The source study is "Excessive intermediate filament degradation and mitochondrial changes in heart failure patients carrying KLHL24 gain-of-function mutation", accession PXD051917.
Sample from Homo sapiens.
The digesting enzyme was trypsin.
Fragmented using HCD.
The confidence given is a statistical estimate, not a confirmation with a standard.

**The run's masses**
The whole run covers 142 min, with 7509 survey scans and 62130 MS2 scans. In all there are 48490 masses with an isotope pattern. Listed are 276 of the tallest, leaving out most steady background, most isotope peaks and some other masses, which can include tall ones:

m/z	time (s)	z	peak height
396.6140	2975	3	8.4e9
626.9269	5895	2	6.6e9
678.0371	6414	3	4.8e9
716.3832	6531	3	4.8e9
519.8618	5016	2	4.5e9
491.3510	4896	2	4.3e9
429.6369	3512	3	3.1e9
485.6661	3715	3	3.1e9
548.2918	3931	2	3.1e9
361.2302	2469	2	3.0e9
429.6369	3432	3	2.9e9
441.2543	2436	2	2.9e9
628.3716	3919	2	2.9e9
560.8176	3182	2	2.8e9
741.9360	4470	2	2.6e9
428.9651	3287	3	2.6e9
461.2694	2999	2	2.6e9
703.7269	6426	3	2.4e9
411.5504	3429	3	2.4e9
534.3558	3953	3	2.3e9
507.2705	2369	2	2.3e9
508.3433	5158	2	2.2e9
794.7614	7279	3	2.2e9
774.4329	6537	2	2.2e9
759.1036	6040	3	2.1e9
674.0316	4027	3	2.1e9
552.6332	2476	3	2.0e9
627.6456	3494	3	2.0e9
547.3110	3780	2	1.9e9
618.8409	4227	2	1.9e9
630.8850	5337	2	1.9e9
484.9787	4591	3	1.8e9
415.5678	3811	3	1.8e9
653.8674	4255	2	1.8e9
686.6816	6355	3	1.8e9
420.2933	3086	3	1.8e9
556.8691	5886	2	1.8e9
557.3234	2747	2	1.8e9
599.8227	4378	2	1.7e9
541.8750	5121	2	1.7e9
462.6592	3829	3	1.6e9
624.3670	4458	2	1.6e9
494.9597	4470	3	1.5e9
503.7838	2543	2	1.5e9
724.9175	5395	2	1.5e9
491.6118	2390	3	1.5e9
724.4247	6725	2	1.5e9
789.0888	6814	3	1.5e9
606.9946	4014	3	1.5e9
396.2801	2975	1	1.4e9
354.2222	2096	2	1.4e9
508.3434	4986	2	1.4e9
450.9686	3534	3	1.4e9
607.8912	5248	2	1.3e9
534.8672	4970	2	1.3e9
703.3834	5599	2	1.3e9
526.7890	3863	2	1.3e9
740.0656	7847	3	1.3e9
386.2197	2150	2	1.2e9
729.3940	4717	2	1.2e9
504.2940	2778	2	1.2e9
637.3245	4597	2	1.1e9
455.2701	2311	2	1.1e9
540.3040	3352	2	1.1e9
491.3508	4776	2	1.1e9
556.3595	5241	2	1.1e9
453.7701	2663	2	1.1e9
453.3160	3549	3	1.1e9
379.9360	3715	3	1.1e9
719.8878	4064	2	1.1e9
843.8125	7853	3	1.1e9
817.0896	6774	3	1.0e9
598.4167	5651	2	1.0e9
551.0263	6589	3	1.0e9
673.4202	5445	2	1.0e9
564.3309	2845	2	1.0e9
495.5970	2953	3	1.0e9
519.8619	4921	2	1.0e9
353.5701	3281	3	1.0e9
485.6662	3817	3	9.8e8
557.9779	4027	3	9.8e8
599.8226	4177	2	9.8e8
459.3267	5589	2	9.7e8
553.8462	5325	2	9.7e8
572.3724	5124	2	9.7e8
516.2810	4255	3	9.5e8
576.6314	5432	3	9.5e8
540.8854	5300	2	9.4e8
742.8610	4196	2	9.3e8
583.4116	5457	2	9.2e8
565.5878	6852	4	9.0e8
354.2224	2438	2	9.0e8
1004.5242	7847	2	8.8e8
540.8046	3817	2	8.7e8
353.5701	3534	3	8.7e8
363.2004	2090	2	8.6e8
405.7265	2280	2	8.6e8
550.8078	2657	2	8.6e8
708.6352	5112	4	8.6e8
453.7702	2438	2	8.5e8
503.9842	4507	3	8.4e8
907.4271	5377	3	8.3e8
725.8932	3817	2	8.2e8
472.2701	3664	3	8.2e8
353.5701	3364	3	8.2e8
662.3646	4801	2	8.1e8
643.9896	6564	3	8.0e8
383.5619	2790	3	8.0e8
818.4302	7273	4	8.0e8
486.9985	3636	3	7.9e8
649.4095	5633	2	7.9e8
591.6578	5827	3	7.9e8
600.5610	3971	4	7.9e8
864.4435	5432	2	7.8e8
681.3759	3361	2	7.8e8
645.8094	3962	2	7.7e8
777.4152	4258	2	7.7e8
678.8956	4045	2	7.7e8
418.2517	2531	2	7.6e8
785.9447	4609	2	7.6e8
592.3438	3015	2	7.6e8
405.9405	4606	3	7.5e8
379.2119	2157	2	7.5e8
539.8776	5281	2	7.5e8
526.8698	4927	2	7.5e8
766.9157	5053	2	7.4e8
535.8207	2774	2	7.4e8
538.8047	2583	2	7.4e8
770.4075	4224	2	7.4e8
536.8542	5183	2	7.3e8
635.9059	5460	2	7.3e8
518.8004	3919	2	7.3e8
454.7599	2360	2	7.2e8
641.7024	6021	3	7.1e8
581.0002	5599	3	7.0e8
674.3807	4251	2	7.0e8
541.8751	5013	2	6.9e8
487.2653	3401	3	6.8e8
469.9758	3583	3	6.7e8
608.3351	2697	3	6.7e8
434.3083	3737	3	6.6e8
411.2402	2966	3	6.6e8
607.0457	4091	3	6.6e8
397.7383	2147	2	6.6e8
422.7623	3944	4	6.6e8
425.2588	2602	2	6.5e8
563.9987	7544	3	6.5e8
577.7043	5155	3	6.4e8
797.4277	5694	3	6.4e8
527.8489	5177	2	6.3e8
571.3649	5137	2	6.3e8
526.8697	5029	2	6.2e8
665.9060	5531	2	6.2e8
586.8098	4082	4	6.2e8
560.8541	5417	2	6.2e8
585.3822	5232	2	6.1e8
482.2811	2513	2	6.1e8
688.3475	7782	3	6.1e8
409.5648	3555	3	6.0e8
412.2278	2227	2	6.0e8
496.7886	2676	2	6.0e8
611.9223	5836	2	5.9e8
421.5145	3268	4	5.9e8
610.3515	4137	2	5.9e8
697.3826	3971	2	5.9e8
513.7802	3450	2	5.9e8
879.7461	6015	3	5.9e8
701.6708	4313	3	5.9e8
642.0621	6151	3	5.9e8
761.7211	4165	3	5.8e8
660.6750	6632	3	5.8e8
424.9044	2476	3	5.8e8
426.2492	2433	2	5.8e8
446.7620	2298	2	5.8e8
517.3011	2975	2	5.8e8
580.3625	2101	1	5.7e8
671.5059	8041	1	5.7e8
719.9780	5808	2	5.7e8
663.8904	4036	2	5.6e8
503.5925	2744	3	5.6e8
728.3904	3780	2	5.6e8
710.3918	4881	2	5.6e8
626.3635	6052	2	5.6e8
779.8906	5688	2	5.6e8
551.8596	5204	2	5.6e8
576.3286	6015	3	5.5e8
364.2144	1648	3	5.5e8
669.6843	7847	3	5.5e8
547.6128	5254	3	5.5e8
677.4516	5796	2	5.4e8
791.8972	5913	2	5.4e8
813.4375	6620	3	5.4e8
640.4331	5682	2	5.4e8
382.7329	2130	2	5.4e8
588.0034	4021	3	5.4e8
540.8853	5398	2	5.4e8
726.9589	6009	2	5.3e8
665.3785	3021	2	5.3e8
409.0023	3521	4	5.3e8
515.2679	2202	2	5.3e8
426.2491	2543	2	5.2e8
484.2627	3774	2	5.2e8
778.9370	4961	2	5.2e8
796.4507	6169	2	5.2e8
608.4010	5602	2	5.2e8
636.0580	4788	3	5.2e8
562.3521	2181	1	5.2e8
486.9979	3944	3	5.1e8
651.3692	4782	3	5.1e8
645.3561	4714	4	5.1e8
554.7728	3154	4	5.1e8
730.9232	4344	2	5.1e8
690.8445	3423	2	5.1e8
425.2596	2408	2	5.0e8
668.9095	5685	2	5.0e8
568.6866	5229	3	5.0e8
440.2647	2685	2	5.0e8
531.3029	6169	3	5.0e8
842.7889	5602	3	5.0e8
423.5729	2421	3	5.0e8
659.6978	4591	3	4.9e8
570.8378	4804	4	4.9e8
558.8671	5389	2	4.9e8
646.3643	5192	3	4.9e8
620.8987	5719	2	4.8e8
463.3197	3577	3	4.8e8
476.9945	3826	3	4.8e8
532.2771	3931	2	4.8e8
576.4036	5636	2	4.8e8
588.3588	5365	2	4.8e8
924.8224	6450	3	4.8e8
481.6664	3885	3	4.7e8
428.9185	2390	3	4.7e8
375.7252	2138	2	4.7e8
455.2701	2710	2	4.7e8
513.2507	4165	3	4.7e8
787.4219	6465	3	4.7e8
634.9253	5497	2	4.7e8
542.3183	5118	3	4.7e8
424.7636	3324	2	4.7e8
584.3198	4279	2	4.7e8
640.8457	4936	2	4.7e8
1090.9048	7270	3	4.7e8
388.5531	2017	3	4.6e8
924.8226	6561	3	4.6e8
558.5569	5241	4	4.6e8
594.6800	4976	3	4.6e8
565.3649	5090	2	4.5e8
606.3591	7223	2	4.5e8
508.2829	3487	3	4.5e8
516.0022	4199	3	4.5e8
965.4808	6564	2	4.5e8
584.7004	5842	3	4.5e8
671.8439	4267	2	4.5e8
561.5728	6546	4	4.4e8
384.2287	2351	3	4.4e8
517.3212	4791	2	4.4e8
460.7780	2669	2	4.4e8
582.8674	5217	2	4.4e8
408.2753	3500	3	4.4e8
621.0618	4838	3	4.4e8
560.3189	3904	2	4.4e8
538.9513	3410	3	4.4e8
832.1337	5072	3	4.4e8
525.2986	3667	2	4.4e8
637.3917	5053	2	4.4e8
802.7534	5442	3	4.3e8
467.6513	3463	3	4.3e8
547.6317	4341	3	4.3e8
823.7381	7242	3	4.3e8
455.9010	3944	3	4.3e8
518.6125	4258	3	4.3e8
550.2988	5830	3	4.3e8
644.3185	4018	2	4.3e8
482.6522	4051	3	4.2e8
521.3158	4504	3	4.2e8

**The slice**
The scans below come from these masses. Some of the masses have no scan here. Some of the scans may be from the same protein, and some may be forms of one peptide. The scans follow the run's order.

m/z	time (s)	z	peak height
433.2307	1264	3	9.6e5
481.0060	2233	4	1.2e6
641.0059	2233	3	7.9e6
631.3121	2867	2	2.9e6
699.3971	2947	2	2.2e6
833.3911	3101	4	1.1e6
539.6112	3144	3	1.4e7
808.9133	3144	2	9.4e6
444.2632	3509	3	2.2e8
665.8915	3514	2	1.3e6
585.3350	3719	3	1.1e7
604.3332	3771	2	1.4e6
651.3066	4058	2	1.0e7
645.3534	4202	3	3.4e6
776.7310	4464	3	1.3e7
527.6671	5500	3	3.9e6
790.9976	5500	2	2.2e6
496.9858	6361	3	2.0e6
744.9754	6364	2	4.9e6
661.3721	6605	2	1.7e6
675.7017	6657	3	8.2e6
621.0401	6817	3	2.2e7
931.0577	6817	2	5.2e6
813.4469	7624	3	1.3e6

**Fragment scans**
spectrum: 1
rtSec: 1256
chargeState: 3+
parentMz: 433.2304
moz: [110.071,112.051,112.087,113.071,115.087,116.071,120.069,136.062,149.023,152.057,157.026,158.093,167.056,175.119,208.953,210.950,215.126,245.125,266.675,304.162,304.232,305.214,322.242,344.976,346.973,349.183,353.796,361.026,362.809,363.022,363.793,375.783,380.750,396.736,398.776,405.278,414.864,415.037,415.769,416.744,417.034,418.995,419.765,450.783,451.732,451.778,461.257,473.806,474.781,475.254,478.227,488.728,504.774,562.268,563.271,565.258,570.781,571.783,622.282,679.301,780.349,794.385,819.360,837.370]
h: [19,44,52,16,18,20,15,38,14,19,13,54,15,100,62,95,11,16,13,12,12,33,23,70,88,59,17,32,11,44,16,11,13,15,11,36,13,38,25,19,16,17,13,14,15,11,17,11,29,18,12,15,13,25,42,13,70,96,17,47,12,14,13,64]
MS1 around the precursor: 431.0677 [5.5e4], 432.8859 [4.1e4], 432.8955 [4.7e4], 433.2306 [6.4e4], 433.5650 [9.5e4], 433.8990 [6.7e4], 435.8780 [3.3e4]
Call: (tmtpro)-RGTGGSESSR
Estimated confidence: firm, 99%
From: SUN domain-containing protein 2 (SUN2, Q9UH99)
Annotated peaks: 112.087 (immonium R-NH3), 158.093 (y1-NH3), 175.119 (y1), 245.125 (y2-NH3), 305.214 (tag ion), 349.183 (y3), 475.254 (b7++), 478.227 (y4), 565.258 (y5), 622.282 (y6), 679.301 (y7), 780.349 (y8), 819.360 (y9-H2O), 837.370 (y9)

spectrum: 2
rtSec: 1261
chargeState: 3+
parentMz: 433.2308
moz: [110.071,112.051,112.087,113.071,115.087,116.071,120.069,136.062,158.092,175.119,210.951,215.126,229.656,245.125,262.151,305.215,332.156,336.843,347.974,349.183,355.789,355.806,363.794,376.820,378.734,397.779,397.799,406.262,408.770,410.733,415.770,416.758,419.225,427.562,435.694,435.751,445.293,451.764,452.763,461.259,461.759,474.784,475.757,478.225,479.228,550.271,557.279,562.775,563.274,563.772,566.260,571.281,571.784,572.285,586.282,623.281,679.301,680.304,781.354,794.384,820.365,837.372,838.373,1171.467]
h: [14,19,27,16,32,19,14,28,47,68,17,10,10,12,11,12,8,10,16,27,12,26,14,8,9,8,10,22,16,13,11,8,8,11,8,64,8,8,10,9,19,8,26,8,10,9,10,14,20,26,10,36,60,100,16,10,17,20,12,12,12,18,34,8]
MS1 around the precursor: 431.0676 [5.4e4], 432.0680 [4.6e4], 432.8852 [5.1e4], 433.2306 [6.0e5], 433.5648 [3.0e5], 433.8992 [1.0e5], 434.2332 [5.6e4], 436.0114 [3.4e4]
The same precursor as scan 1 and at about the same time. Shared peaks include scan 1's y1, y3, y4, y7 and y9.
Call: (tmtpro)-RGTGGSESSR
Estimated confidence: firm, 99%
From: SUN domain-containing protein 2 (SUN2, Q9UH99)
Annotated peaks: 112.087 (immonium R-NH3), 158.092 (y1-NH3), 175.119 (y1), 245.125 (y2-NH3), 262.151 (y2), 305.215 (tag ion), 332.156 (y3-NH3), 349.183 (y3), 410.733 (b6++), 478.225 (y4), 679.301 (y7), 837.372 (y9)

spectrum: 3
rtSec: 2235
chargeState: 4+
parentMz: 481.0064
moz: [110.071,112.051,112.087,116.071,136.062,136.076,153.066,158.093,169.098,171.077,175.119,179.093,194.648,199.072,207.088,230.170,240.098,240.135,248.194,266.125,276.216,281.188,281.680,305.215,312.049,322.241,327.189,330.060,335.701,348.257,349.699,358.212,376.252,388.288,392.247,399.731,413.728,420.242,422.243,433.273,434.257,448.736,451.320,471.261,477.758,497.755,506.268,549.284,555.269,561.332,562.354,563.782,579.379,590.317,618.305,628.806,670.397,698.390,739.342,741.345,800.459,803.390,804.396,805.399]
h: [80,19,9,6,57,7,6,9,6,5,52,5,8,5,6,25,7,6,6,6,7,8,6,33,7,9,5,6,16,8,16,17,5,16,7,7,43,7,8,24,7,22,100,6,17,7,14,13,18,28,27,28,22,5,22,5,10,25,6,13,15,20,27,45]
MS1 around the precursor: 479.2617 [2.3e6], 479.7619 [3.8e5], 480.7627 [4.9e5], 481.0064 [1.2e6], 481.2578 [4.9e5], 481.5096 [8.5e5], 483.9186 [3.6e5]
Call: (tmtpro)-QQHQQGDESQK(tmtpro)
Estimated confidence: firm, 99%
From: Semaphorin-3C (SEMA3C, Q99985)
Annotated peaks: 110.071 (immonium H), 266.125 (internal QH), 281.680 (y2-NH3++), 305.215 (tag ion), 349.699 (b3++), 413.728 (b4++), 433.273 (b1), 451.320 (y1), 477.758 (b5++), 497.755 (b6-NH3++), 506.268 (b6++), 555.269 (b7-NH3++), 561.332 (b2), 562.354 (y2-NH3), 563.782 (b7++), 579.379 (y2), 670.397 (a3), 698.390 (b3)

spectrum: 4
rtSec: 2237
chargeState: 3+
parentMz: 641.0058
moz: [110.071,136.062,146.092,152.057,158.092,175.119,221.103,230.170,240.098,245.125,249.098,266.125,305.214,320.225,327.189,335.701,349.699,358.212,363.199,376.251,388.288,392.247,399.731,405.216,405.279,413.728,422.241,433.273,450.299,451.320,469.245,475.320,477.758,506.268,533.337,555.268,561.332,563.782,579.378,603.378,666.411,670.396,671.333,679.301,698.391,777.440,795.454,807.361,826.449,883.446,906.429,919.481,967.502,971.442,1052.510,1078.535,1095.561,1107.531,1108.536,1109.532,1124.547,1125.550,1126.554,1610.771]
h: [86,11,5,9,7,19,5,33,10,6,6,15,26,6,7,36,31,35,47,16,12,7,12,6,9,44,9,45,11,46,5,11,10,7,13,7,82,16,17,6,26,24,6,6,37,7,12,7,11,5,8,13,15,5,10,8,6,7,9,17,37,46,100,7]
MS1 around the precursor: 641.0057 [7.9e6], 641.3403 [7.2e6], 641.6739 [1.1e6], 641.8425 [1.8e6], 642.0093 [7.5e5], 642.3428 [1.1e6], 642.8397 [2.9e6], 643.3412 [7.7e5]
The same neutral mass as scan 3, at another charge and at about the same time. Recurring here: scan 3's b3, b3++, b4++, b5++, b6++, b7++, y1 and y2.
Call: (tmtpro)-QQHQQGDESQK(tmtpro)
Estimated confidence: firm, 99%
From: Semaphorin-3C (SEMA3C, Q99985)
Annotated peaks: 110.071 (immonium H), 266.125 (internal QH), 305.214 (tag ion), 349.699 (b3++), 405.216 (b4-NH3++), 405.279 (a1), 413.728 (b4++), 433.273 (b1), 451.320 (y1), 469.245 (b5-NH3++), 477.758 (b5++), 506.268 (b6++), 533.337 (a2), 555.268 (b7-NH3++), 561.332 (b2), 563.782 (b7++), 579.378 (y2), 666.411 (y3), 670.396 (a3), 698.391 (b3), 777.440 (y4-H2O), 795.454 (y4), 826.449 (b4), 967.502 (y6), 1078.535 (y7-NH3), 1095.561 (y7), 1108.536 (b7-H2O), 1109.532 (b7-NH3), 1126.554 (b7)

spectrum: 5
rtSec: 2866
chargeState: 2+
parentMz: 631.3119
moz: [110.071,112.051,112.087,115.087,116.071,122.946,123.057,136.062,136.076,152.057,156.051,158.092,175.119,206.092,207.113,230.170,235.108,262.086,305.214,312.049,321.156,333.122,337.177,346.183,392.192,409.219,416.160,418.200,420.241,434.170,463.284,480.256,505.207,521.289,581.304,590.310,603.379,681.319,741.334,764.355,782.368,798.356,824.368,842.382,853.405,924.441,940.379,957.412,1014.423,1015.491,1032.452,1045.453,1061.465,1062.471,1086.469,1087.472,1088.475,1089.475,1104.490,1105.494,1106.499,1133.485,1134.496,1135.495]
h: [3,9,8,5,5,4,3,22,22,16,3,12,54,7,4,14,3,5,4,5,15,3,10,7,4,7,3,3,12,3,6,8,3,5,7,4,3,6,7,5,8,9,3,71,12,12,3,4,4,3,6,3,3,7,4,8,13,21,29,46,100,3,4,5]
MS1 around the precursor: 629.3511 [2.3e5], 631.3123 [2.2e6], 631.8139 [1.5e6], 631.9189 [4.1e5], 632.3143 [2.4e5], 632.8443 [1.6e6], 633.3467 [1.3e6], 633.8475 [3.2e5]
Call: (tmtpro)-DTC(cam)TAAYR
Estimated confidence: firm, 99%
From: Exocyst complex component 4 (EXOC4, Q96A65)
Annotated peaks: 112.087 (immonium R-NH3), 136.076 (immonium Y), 158.092 (y1-NH3), 175.119 (y1), 305.214 (tag ion), 321.156 (y2-NH3), 333.122 (internal C(cam)TA), 392.192 (y3-NH3), 409.219 (y3), 420.241 (b1), 434.170 (internal TC(cam)TA), 480.256 (y4), 521.289 (b2), 581.304 (y5), 681.319 (b3), 741.334 (y6), 764.355 (b4-H2O), 782.368 (b4), 824.368 (y7-H2O), 842.382 (y7), 853.405 (b5), 924.441 (b6)

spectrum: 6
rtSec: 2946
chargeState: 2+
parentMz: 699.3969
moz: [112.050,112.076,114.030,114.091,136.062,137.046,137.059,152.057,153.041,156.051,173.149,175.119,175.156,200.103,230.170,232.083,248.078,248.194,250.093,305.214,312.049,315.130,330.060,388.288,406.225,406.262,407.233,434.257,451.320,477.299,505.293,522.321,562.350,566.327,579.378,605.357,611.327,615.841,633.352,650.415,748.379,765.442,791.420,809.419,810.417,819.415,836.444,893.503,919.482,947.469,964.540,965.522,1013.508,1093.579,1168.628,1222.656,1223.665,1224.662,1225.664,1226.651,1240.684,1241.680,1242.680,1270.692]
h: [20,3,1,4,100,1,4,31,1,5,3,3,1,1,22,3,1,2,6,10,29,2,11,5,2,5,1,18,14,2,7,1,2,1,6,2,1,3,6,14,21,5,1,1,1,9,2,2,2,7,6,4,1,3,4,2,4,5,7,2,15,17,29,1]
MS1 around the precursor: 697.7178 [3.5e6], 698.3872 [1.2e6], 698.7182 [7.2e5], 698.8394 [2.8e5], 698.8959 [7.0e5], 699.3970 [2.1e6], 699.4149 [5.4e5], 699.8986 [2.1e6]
Call: (tmtpro)-EAQDAQK(tmtpro)
Estimated confidence: firm, 99%
From: Programmed cell death protein 2-like (PDCD2L, Q9BRP1)
Annotated peaks: 305.214 (tag ion), 315.130 (internal AQD), 406.262 (a1), 434.257 (b1), 451.320 (y1), 477.299 (a2), 505.293 (b2), 562.350 (y2-NH3), 579.378 (y2), 605.357 (a3), 633.352 (b3), 650.415 (y3), 748.379 (b4), 765.442 (y4), 791.420 (a5), 819.415 (b5), 893.503 (y5), 919.482 (a6), 947.469 (b6), 964.540 (y6)

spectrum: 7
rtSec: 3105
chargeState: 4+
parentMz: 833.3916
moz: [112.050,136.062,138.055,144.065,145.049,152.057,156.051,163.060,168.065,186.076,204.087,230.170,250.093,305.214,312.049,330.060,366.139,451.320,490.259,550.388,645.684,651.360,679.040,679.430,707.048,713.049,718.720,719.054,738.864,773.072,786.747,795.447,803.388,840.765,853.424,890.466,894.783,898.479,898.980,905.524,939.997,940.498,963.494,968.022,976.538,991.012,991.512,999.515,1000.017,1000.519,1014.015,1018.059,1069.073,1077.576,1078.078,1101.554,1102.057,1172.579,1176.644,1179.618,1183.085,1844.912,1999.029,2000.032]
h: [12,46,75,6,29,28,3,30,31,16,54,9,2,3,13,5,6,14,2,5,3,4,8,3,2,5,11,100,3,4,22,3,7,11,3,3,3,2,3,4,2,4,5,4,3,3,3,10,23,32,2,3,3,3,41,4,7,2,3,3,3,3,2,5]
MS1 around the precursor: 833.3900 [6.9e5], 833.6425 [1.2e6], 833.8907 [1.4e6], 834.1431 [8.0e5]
Call: (tmtpro)-GN(HexNAc2Hex6)GSRPSSPEEVK(tmtpro)
Estimated confidence: good, 90%
From: Collagen alpha-1(XIV) chain (COL14A1, Q05707)
Annotated peaks: 138.055 (oxonium HexNAc fragment), 144.065 (oxonium HexNAc fragment), 168.065 (oxonium HexNAc-2H2O), 186.076 (oxonium HexNAc-H2O), 204.087 (oxonium HexNAc), 305.214 (tag ion), 366.139 (oxonium HexHexNAc), 451.320 (y1), 550.388 (y2), 651.360 (Y0+++), 679.430 (y3), 719.054 (Y1+++), 786.747 (Y2+++), 840.765 (Y3+++), 894.783 (Y4+++), 905.524 (y5), 976.538 (Y0++), 1078.078 (Y1++), 1176.644 (y8), 1179.618 (Y2++)

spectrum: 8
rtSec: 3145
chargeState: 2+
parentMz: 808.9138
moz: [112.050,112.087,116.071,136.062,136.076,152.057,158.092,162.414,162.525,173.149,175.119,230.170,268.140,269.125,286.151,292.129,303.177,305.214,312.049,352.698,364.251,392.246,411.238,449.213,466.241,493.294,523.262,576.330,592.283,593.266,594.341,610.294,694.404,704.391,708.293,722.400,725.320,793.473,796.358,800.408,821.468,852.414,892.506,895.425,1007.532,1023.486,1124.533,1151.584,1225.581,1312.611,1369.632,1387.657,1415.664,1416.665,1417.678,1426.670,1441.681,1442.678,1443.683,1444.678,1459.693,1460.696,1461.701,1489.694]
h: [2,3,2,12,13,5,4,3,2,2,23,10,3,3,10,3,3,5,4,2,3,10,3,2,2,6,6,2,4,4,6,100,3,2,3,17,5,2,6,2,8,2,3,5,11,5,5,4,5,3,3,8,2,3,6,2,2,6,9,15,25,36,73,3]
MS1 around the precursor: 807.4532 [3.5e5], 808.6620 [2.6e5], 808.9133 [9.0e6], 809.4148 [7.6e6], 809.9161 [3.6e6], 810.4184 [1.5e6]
Call: (tmtpro)-STTQVADSGYQR
Estimated confidence: firm, 99%
From: Exocyst complex component 4 (EXOC4, Q96A65)
Annotated peaks: 112.087 (immonium R-NH3), 136.076 (immonium Y), 158.092 (y1-NH3), 175.119 (y1), 286.151 (y2-NH3), 292.129 (internal YQ), 303.177 (y2), 305.214 (tag ion), 364.251 (a1), 392.246 (b1), 449.213 (y3-NH3), 466.241 (y3), 493.294 (b2), 523.262 (y4), 576.330 (b3-H2O), 592.283 (y5-H2O), 593.266 (y5-NH3), 594.341 (b3), 610.294 (y5), 694.404 (a4), 704.391 (b4-H2O), 708.293 (y6-NH3), 722.400 (b4), 725.320 (y6), 793.473 (a5), 796.358 (y7), 800.408 (precursor-NH3++), 821.468 (b5), 892.506 (b6), 895.425 (y8), 1007.532 (b7), 1023.486 (y9), 1124.533 (y10), 1151.584 (b9), 1225.581 (y11)

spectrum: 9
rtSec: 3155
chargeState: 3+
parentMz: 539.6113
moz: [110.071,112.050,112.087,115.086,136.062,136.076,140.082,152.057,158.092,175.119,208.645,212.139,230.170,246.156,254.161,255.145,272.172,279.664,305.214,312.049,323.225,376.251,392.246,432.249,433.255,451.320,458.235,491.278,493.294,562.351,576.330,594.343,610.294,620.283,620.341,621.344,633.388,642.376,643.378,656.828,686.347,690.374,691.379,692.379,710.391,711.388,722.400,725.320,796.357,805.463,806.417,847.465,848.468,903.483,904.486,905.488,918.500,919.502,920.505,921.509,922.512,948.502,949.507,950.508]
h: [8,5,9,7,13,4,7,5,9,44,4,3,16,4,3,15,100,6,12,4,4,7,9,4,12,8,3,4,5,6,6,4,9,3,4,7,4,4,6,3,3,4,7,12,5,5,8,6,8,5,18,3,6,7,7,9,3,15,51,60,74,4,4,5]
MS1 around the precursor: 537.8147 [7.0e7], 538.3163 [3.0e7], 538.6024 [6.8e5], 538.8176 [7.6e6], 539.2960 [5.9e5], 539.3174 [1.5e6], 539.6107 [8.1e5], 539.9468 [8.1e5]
The same neutral mass as scan 8, in a different charge state and at about the same time. Shared peaks include that scan's b1, b2, b3, b4, y1, y5, y6 and y7.
Call: (tmtpro)-STTQVADSGYQR
Estimated confidence: firm, 99%
From: Exocyst complex component 4 (EXOC4, Q96A65)
Annotated peaks: 112.087 (immonium R-NH3), 136.076 (immonium Y), 158.092 (y1-NH3), 175.119 (y1), 305.214 (tag ion), 392.246 (b1), 493.294 (b2), 576.330 (b3-H2O), 594.343 (b3), 610.294 (y5), 722.400 (b4), 725.320 (y6), 796.357 (y7)

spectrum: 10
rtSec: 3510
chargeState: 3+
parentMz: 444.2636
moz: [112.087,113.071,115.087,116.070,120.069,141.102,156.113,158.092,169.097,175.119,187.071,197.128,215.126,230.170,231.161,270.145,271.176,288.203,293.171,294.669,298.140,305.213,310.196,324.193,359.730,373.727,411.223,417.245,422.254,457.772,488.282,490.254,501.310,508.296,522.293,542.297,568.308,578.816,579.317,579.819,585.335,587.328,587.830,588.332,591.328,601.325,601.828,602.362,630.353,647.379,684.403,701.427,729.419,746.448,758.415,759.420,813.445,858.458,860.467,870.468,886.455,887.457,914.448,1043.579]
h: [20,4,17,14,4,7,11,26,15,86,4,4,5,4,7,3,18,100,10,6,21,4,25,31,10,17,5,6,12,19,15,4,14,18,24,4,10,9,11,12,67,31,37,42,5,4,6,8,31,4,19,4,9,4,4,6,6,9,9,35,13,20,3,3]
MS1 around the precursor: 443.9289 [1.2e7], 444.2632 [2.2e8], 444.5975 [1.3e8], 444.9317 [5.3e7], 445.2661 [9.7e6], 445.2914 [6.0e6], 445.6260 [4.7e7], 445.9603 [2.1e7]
Call: (tmtpro)-RGEVPAELR
Estimated confidence: firm, 99%
From: NSFL1 cofactor p47 (NSFL1C, Q9UNZ2)
Annotated peaks: 112.087 (immonium R-NH3), 141.102 (internal PA-CO), 158.092 (y1-NH3), 169.097 (internal PA), 175.119 (y1), 187.071 (internal GE), 197.128 (internal VP), 231.161 (b1++), 271.176 (y2-NH3), 288.203 (y2), 293.171 (y5++), 298.140 (internal PAE), 305.213 (tag ion), 324.193 (b3++), 373.727 (b4++), 411.223 (internal PAEL), 417.245 (y3), 422.254 (b5++), 457.772 (b6++), 488.282 (y4), 501.310 (b2-NH3), 522.293 (b7++), 568.308 (y5-NH3), 585.335 (y5), 630.353 (b3-NH3), 647.379 (b3), 684.403 (y6), 729.419 (b4-NH3), 746.448 (b4), 813.445 (y7), 870.468 (y8), 1043.579 (b7)

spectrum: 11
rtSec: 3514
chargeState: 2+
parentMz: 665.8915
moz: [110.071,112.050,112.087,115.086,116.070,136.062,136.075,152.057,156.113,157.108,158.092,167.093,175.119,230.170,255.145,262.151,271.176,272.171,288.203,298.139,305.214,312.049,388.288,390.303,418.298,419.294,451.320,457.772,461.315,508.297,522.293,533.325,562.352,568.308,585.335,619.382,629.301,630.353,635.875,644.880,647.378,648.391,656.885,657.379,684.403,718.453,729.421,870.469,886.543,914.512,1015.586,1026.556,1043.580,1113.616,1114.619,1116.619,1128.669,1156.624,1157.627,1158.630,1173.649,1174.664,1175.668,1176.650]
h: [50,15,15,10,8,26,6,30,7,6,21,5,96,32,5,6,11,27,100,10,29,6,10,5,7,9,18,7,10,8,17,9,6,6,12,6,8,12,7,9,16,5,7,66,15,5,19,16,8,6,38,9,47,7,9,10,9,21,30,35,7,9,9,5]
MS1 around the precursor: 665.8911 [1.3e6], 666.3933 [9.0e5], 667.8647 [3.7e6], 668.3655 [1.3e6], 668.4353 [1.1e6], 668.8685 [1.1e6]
The same neutral mass as scan 10, in a different charge state and at about the same time. Shared peaks include scan 10's b6++, b7, b7++, y1, y2, y5, y6 and y8.
Call: (tmtpro)-RGEVPAELR
Estimated confidence: firm, 99%
From: NSFL1 cofactor p47 (NSFL1C, Q9UNZ2)
Annotated peaks: 112.087 (immonium R-NH3), 157.108 (y1-H2O), 158.092 (y1-NH3), 175.119 (y1), 271.176 (y2-NH3), 288.203 (y2), 298.139 (internal PAE), 305.214 (tag ion), 457.772 (b6++), 461.315 (b1), 522.293 (b7++), 568.308 (y5-NH3), 585.335 (y5), 619.382 (a3), 630.353 (b3-NH3), 647.378 (b3), 656.885 (precursor-H2O++), 657.379 (precursor-NH3++), 684.403 (y6), 729.421 (b4-NH3), 870.469 (y8), 1015.586 (a7), 1026.556 (b7-NH3), 1043.580 (b7)

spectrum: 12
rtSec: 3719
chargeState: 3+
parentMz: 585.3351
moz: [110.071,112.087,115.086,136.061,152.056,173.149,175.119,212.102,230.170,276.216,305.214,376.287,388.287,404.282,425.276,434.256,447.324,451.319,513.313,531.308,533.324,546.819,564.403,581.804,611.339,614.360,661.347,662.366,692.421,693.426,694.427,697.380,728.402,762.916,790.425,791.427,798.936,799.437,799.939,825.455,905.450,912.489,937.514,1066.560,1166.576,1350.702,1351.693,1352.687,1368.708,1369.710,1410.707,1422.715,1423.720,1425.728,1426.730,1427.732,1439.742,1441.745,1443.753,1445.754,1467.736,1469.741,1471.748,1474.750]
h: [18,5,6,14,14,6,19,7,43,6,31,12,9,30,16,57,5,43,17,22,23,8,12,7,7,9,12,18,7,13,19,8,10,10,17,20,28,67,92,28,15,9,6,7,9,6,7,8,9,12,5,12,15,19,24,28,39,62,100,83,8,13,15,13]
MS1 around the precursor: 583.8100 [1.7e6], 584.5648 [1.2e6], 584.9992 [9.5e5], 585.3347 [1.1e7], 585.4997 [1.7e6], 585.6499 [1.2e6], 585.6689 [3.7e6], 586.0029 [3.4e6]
Call: (tmtpro)-VEEQDREIK(tmtpro)
Estimated confidence: firm, 99%
From: Collagen alpha-1(XIV) chain (COL14A1, Q05707)
Annotated peaks: 112.087 (immonium R-NH3), 305.214 (tag ion), 376.287 (a1), 404.282 (b1), 425.276 (y4++), 451.319 (y1), 533.324 (b2), 546.819 (y6++), 564.403 (y2), 611.339 (y7++), 662.366 (b3), 790.425 (b4), 905.450 (b5), 1350.702 (y8)
Likely interfering peptide: (tmtpro)-EPPSQSPNTPLQR, 3+, precursor 585.65. Ions: 175.119 (y1), 513.313 (y4), 531.308 (b2), 614.360 (y5), 728.402 (y6), 825.455 (y7), 912.489 (y8)

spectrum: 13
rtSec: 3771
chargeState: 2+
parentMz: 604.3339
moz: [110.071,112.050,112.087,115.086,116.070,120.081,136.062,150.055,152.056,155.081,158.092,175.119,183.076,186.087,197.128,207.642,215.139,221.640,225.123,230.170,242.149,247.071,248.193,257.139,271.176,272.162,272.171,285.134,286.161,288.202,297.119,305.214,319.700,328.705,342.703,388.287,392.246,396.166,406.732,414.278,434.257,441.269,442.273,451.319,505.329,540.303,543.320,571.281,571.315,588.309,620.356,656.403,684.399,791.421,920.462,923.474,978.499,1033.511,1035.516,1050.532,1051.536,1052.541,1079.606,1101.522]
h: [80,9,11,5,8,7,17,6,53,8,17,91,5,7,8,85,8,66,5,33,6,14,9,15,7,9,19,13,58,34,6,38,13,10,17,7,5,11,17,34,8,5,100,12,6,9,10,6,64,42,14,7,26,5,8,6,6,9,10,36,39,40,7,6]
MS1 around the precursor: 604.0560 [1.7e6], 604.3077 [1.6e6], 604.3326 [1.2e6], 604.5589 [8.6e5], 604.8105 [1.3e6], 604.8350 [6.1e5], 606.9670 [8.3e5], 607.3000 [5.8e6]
Call: (tmtpro)-SLDNGELR
Estimated confidence: firm, 99%
From: NSFL1 cofactor p47 (NSFL1C, Q9UNZ2)
Annotated peaks: 112.087 (immonium R-NH3), 158.092 (y1-NH3), 175.119 (y1), 271.176 (y2-NH3), 288.202 (y2), 305.214 (tag ion), 392.246 (b1), 505.329 (b2), 571.281 (y5-NH3), 588.309 (y5), 620.356 (b3), 791.421 (b5), 920.462 (b6)

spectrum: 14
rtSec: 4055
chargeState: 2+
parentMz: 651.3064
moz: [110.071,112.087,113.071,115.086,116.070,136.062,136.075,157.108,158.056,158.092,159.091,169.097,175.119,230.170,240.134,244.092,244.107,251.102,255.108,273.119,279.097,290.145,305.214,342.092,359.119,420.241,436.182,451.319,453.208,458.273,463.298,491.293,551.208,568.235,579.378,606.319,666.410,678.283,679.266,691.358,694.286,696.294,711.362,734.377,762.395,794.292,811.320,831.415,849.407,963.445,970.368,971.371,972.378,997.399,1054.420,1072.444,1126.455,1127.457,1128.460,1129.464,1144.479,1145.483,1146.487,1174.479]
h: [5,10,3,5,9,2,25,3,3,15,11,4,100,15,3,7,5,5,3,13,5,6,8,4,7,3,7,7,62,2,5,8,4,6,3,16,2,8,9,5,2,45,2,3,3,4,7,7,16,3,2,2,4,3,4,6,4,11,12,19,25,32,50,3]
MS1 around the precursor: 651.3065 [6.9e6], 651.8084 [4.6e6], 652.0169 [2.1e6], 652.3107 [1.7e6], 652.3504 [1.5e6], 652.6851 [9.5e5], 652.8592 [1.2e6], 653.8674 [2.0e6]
Call: (tmtpro)-WDQDYDR
Estimated confidence: firm, 99%
From: Twinfilin-2 (TWF2, Q6IBS0)
Annotated peaks: 112.087 (immonium R-NH3), 136.075 (immonium Y), 157.108 (y1-H2O), 158.092 (y1-NH3), 159.091 (immonium W), 175.119 (y1), 244.092 (internal DQ), 251.102 (internal DY-CO), 273.119 (y2-NH3), 279.097 (internal DY), 290.145 (y2), 305.214 (tag ion), 359.119 (internal DQD), 436.182 (y3-NH3), 453.208 (y3), 463.298 (a1), 491.293 (b1), 551.208 (y4-NH3), 568.235 (y4), 606.319 (b2), 678.283 (y5-H2O), 679.266 (y5-NH3), 696.294 (y5), 734.377 (b3), 794.292 (y6-NH3), 811.320 (y6), 849.407 (b4)

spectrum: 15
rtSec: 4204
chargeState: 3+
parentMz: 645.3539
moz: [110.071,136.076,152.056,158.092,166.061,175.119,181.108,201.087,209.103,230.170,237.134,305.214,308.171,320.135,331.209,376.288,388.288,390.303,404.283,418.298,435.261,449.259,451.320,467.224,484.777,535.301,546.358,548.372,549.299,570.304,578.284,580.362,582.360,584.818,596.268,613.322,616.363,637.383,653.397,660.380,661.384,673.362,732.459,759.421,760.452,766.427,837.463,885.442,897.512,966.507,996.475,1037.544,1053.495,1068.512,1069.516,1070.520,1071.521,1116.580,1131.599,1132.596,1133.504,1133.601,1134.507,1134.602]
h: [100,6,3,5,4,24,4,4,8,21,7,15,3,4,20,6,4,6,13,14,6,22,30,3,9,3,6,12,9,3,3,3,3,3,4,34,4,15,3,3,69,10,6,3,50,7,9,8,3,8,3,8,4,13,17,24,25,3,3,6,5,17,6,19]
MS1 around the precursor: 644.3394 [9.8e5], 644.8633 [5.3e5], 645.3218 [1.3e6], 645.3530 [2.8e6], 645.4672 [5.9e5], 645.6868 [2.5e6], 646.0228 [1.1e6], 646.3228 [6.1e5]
Call: (tmtpro)-LQDVHAEAEGEK(tmtpro)
Estimated confidence: firm, 99%
From: Interferon-induced protein with tetratricopeptide repeats 5 (IFIT5, Q13325)
Annotated peaks: 110.071 (immonium H), 181.108 (internal HA-CO), 201.087 (internal AE), 209.103 (internal HA), 237.134 (internal VH), 305.214 (tag ion), 308.171 (internal VHA), 390.303 (a1), 418.298 (b1), 449.259 (b5++), 451.320 (y1), 484.777 (b6++), 546.358 (b2), 549.299 (b7++), 580.362 (y2), 584.818 (b8++), 637.383 (y3), 661.384 (b3), 732.459 (a4), 760.452 (b4), 766.427 (y4), 837.463 (y5), 897.512 (b5), 966.507 (y6), 1037.544 (y7)
Likely interfering peptide: (tmtpro)-VPDVQDGVR, 2+, precursor 644.86. Ions: 175.119 (y1), 331.209 (y3), 616.363 (b3), 673.362 (y6), 885.442 (y8)

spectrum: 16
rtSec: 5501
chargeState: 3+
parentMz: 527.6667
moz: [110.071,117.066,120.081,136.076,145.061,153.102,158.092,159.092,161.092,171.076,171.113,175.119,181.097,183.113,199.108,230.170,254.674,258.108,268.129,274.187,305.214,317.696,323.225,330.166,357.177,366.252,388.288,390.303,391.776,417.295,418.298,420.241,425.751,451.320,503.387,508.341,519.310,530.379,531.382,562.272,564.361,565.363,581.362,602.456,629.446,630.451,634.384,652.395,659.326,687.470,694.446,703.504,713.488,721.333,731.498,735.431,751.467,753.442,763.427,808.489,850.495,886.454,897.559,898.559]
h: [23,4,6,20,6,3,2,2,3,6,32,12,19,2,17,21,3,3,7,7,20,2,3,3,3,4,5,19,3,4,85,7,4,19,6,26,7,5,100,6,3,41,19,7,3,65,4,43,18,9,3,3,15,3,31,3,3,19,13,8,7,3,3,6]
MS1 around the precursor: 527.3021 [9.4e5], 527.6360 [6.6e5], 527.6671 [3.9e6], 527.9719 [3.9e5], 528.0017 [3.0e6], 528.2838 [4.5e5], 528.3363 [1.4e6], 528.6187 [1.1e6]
Call: (tmtpro)-LLVTPTSGGK(tmtpro)
Estimated confidence: firm, 99%
From: Collagen alpha-1(XIV) chain (COL14A1, Q05707)
Annotated peaks: 117.066 (internal SG-CO), 145.061 (internal SG), 171.113 (internal TP-CO), 181.097 (internal TP-H2O), 199.108 (internal TP), 254.674 (y2++), 305.214 (tag ion), 317.696 (y4-H2O++), 390.303 (a1), 418.298 (b1), 425.751 (y6++), 451.320 (y1), 503.387 (a2), 508.341 (y2), 531.382 (b2), 565.363 (y3), 602.456 (a3), 630.451 (b3), 634.384 (y4-H2O), 652.395 (y4), 703.504 (a4), 713.488 (b4-H2O), 731.498 (b4), 735.431 (y5-H2O), 753.442 (y5), 850.495 (y6)

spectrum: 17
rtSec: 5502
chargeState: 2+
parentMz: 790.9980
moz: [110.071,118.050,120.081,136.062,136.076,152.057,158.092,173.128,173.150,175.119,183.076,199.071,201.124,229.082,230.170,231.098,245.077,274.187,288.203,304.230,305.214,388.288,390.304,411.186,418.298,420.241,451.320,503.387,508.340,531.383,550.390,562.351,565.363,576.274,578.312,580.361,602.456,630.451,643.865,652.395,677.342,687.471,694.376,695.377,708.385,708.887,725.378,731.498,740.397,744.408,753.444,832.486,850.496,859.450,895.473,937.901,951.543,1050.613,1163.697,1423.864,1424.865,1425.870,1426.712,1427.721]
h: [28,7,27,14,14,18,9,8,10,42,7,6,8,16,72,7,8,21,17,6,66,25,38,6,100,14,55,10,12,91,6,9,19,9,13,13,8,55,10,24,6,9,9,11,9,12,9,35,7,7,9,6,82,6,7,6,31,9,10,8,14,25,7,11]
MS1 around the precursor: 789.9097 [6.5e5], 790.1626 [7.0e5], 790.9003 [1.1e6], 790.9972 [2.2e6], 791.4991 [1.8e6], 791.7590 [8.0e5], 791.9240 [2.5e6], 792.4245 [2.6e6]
The same neutral mass as scan 16, in a different charge state and at about the same time. The peaks in common include scan 16's b3, b4, y1, y2, y3, y4, y5 and y6.
Call: (tmtpro)-LLVTPTSGGK(tmtpro)
Estimated confidence: firm, 99%
From: Collagen alpha-1(XIV) chain (COL14A1, Q05707)
Annotated peaks: 173.128 (internal VT-CO), 201.124 (internal VT), 305.214 (tag ion), 390.304 (a1), 418.298 (b1), 451.320 (y1), 503.387 (a2), 508.340 (y2), 531.383 (b2), 565.363 (y3), 602.456 (a3), 630.451 (b3), 652.395 (y4), 731.498 (b4), 753.444 (y5), 832.486 (y6-H2O), 850.496 (y6), 951.543 (y7), 1050.613 (y8), 1163.697 (y9)

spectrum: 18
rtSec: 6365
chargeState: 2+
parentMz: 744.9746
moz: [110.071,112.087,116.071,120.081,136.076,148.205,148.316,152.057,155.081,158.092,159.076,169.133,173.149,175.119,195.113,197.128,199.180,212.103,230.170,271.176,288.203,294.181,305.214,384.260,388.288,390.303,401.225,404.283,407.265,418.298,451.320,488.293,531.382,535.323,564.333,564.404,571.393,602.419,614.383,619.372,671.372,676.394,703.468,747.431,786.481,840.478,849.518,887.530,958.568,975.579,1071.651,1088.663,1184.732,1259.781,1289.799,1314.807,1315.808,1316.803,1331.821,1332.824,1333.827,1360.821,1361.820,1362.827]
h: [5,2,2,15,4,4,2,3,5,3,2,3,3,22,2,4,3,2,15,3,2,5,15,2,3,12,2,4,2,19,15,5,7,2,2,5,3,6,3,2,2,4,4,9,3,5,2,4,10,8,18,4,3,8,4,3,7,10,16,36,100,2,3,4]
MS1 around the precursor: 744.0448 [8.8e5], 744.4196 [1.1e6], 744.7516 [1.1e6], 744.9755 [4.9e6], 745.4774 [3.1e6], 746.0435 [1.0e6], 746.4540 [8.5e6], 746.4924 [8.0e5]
Call: (tmtpro)-IIATSQGLLIR
Estimated confidence: firm, 99%
From: Semaphorin-3C (SEMA3C, Q99985)
Annotated peaks: 112.087 (immonium R-NH3), 158.092 (y1-NH3), 175.119 (y1), 271.176 (y2-NH3), 288.203 (y2), 305.214 (tag ion), 384.260 (y3-NH3), 390.303 (a1), 418.298 (b1), 531.382 (b2), 571.393 (y5), 602.419 (b3), 703.468 (b4), 786.481 (y7), 887.530 (y8), 958.568 (y9), 975.579 (b7), 1071.651 (y10), 1088.663 (b8)

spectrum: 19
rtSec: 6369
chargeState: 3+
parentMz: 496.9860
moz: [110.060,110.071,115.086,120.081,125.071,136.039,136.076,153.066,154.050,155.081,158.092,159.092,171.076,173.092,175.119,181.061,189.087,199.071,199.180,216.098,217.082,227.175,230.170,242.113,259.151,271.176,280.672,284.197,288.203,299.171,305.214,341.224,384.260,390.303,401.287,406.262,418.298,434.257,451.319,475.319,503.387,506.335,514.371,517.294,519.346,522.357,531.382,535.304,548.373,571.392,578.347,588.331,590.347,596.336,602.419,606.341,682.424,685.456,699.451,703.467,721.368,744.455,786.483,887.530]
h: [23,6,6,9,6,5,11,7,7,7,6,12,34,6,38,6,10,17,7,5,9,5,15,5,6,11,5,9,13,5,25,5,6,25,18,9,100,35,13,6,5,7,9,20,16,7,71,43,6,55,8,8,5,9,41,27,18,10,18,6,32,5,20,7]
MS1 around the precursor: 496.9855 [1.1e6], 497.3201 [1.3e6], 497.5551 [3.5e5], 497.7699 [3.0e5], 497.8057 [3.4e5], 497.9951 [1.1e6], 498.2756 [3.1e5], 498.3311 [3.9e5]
Same neutral mass as scan 18, at another charge and at about the same time. Recurring here: scan 18's b2, b3, b4, y1, y2, y5, y7 and y8.
Call: (tmtpro)-IIATSQGLLIR
Estimated confidence: firm, 99%
From: Semaphorin-3C (SEMA3C, Q99985)
Annotated peaks: 155.081 (internal AT-H2O), 158.092 (y1-NH3), 171.076 (internal TS-H2O), 173.092 (internal AT), 175.119 (y1), 189.087 (internal TS), 199.180 (internal LL-CO), 216.098 (internal SQ), 227.175 (internal LL), 271.176 (y2-NH3), 284.197 (internal GLL), 288.203 (y2), 299.171 (internal QGL), 305.214 (tag ion), 384.260 (y3-NH3), 390.303 (a1), 401.287 (y3), 418.298 (b1), 503.387 (a2), 514.371 (y4), 531.382 (b2), 571.392 (y5), 602.419 (b3), 682.424 (y6-NH3), 685.456 (b4-H2O), 699.451 (y6), 703.467 (b4), 786.483 (y7), 887.530 (y8)

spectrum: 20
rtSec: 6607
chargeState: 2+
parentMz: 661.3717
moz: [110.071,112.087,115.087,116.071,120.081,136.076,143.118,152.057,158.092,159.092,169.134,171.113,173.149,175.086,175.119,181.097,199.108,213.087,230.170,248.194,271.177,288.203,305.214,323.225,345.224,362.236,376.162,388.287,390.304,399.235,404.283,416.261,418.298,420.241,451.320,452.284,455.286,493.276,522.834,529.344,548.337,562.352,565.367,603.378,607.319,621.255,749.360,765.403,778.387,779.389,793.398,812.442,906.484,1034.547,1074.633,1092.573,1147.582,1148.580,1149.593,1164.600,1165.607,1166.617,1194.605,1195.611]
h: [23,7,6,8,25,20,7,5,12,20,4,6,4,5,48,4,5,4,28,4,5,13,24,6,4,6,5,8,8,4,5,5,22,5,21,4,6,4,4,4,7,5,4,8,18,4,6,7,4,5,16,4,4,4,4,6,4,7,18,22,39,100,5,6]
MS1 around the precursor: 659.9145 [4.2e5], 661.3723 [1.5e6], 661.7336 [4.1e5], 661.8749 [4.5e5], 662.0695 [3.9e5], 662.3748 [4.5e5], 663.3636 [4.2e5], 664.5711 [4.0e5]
Call: (tmtpro)-GMNWLAGLR
Estimated confidence: firm, 99%
From: tRNA (34-2'-O)-methyltransferase regulator WDR6 (WDR6, Q9NNW5)
Annotated peaks: 112.087 (immonium R-NH3), 158.092 (y1-NH3), 159.092 (immonium W), 175.119 (y1), 271.177 (y2-NH3), 288.203 (y2), 305.214 (tag ion), 345.224 (y3), 362.236 (b1), 399.235 (y4-NH3), 416.261 (y4), 493.276 (b2), 529.344 (y5), 607.319 (b3), 765.403 (a4), 793.398 (b4), 812.442 (y7-NH3), 906.484 (b5), 1034.547 (b7)

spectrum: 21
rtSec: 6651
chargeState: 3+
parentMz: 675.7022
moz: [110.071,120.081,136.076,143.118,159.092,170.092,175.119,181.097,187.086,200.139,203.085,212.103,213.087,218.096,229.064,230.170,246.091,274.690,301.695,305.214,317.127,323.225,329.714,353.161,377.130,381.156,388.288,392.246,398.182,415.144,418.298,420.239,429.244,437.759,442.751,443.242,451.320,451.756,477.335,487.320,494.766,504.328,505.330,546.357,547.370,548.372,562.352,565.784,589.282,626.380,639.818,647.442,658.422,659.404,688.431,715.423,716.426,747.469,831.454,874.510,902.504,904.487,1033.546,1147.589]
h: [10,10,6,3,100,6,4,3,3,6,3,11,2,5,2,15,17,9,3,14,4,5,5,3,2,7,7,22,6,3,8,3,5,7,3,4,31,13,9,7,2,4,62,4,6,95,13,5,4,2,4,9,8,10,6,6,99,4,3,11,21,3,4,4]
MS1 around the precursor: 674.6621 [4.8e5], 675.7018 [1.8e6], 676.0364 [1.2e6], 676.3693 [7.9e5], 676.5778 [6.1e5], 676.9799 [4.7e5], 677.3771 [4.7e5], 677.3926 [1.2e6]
Call: (tmtpro)-SLPNWMNMAQPK(tmtpro)
Estimated confidence: firm, 99%
From: Exocyst complex component 4 (EXOC4, Q96A65)
Annotated peaks: 159.092 (immonium W), 203.085 (internal MA), 212.103 (internal PN), 218.096 (internal MN-CO), 246.091 (internal MN), 274.690 (y2++), 305.214 (tag ion), 317.127 (internal NMA), 377.130 (internal MNM), 392.246 (b1), 398.182 (internal PNW), 451.320 (y1), 477.335 (a2), 487.320 (b2-H2O), 505.330 (b2), 548.372 (y2), 658.422 (y3-H2O), 659.404 (y3-NH3), 688.431 (a4), 716.426 (b4), 747.469 (y4), 874.510 (a5), 902.504 (b5), 1033.546 (b6), 1147.589 (b7)

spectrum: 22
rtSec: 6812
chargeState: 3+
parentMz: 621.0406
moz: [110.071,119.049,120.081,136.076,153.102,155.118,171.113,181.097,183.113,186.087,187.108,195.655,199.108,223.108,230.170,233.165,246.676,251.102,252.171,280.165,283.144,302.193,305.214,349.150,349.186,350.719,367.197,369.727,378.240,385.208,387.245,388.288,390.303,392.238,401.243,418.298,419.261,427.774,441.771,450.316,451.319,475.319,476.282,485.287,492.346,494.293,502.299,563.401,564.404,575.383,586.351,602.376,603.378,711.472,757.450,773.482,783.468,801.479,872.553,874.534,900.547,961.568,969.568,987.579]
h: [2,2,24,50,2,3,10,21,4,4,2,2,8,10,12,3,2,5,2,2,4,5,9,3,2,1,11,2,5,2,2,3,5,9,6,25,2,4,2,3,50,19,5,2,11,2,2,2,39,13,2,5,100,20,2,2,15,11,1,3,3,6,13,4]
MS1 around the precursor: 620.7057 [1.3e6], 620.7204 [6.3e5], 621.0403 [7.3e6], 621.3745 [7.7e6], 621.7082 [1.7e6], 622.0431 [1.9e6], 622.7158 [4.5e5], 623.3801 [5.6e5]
Call: (tmtpro)-IGQPTVSYFLK(tmtpro)
Estimated confidence: firm, 99%
From: Large ribosomal subunit protein uL11m (MRPL11, Q9Y3B7)
Annotated peaks: 120.081 (immonium F), 136.076 (immonium Y), 171.113 (internal PT-CO), 181.097 (internal PT-H2O), 186.087 (internal GQ), 187.108 (internal VS), 199.108 (internal PT), 223.108 (internal SY-CO), 251.102 (internal SY), 305.214 (tag ion), 385.208 (internal PTVS), 390.303 (a1), 418.298 (b1), 451.319 (y1), 475.319 (b2), 564.404 (y2), 575.383 (a3), 586.351 (b3-NH3), 603.378 (b3), 711.472 (y3), 773.482 (a5), 783.468 (b5-H2O), 801.479 (b5), 872.553 (a6), 874.534 (y4), 900.547 (b6), 961.568 (y5), 969.568 (b7-H2O), 987.579 (b7)

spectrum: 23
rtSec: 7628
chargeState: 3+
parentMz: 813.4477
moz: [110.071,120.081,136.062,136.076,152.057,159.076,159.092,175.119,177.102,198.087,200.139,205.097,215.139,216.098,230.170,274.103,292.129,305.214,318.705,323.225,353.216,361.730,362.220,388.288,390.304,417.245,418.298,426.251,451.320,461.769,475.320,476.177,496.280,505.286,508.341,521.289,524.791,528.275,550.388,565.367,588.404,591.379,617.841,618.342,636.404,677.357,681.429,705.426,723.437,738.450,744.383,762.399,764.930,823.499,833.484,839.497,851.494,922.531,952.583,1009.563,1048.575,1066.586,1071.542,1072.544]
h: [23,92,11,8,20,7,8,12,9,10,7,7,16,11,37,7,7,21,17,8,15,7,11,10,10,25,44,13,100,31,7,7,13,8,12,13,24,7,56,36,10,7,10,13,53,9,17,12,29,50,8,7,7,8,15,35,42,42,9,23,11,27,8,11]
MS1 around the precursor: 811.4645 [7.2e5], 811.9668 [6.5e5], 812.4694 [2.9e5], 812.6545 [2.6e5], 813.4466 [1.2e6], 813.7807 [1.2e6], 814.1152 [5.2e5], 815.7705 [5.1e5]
Call: (tmtpro)-IFASQASGFSDALTGMVK(tmtpro)
Estimated confidence: firm, 99%
From: Collagen alpha-1(XIV) chain (COL14A1, Q05707)
Annotated peaks: 120.081 (immonium F), 159.076 (internal AS), 177.102 (internal GF-CO), 198.087 (internal SQ-H2O), 205.097 (internal GF), 215.139 (internal LT), 216.098 (internal SQ), 274.103 (internal SDA), 292.129 (internal SGF), 305.214 (tag ion), 390.304 (a1), 418.298 (b1), 451.320 (y1), 550.388 (y2), 565.367 (b2), 636.404 (b3), 681.429 (y3), 705.426 (b4-H2O), 723.437 (b4), 738.450 (y4), 823.499 (a5), 833.484 (b5-H2O), 839.497 (y5), 851.494 (b5), 922.531 (b6), 952.583 (y6), 1009.563 (b7), 1048.575 (b8-H2O), 1066.586 (b8)

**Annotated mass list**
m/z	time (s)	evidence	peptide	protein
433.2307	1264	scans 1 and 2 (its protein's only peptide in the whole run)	(tmtpro)-RGTGGSESSR	SUN2 (rests on one peptide)
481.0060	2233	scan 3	(tmtpro)-QQHQQGDESQK(tmtpro)	SEMA3C
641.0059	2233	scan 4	(tmtpro)-QQHQQGDESQK(tmtpro)	SEMA3C
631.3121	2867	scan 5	(tmtpro)-DTC(cam)TAAYR	EXOC4
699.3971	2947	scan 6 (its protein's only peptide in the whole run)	(tmtpro)-EAQDAQK(tmtpro)	PDCD2L (rests on one peptide)
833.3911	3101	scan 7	(tmtpro)-GN(HexNAc2Hex6)GSRPSSPEEVK(tmtpro)	COL14A1
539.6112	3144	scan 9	(tmtpro)-STTQVADSGYQR	EXOC4
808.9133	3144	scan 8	(tmtpro)-STTQVADSGYQR	EXOC4
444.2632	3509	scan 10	(tmtpro)-RGEVPAELR	NSFL1C
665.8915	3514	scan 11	(tmtpro)-RGEVPAELR	NSFL1C
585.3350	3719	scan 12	(tmtpro)-VEEQDREIK(tmtpro)	COL14A1
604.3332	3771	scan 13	(tmtpro)-SLDNGELR	NSFL1C
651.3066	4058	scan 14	(tmtpro)-WDQDYDR	TWF2
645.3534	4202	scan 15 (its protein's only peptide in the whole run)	(tmtpro)-LQDVHAEAEGEK(tmtpro)	IFIT5 (rests on one peptide)
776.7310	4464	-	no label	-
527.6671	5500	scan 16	(tmtpro)-LLVTPTSGGK(tmtpro)	COL14A1
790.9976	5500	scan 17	(tmtpro)-LLVTPTSGGK(tmtpro)	COL14A1
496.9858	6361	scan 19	(tmtpro)-IIATSQGLLIR	SEMA3C
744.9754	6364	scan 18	(tmtpro)-IIATSQGLLIR	SEMA3C
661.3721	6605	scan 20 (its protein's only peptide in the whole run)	(tmtpro)-GMNWLAGLR	WDR6 (rests on one peptide)
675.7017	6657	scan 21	(tmtpro)-SLPNWMNMAQPK(tmtpro)	EXOC4
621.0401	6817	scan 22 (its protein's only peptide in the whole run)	(tmtpro)-IGQPTVSYFLK(tmtpro)	MRPL11 (rests on one peptide)
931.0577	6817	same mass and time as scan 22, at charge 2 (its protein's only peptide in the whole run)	(tmtpro)-IGQPTVSYFLK(tmtpro)	MRPL11 (rests on one peptide)
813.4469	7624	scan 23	(tmtpro)-IFASQASGFSDALTGMVK(tmtpro)	COL14A1

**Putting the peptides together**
- Scans 3, 4, 18 and 19: 2 peptides of Semaphorin-3C (SEMA3C, Q99985). These scans cover residues 621-631 and 714-724 of its 751 residues.
- Scans 5, 8, 9 and 21: 3 peptides of Exocyst complex component 4 (EXOC4, Q96A65). These scans cover residues 314-325, 617-624 and 651-662 of its 974 residues.
- Scans 7, 12, 16, 17 and 23: 4 peptides of Collagen alpha-1(XIV) chain (COL14A1, Q05707). These scans cover residues 62-71, 136-148, 338-346 and 899-916 of its 1796 residues.
- Scans 10, 11 and 13: 2 peptides of NSFL1 cofactor p47 (NSFL1C, Q9UNZ2). These scans cover residues 192-199 and 215-223 of its 370 residues.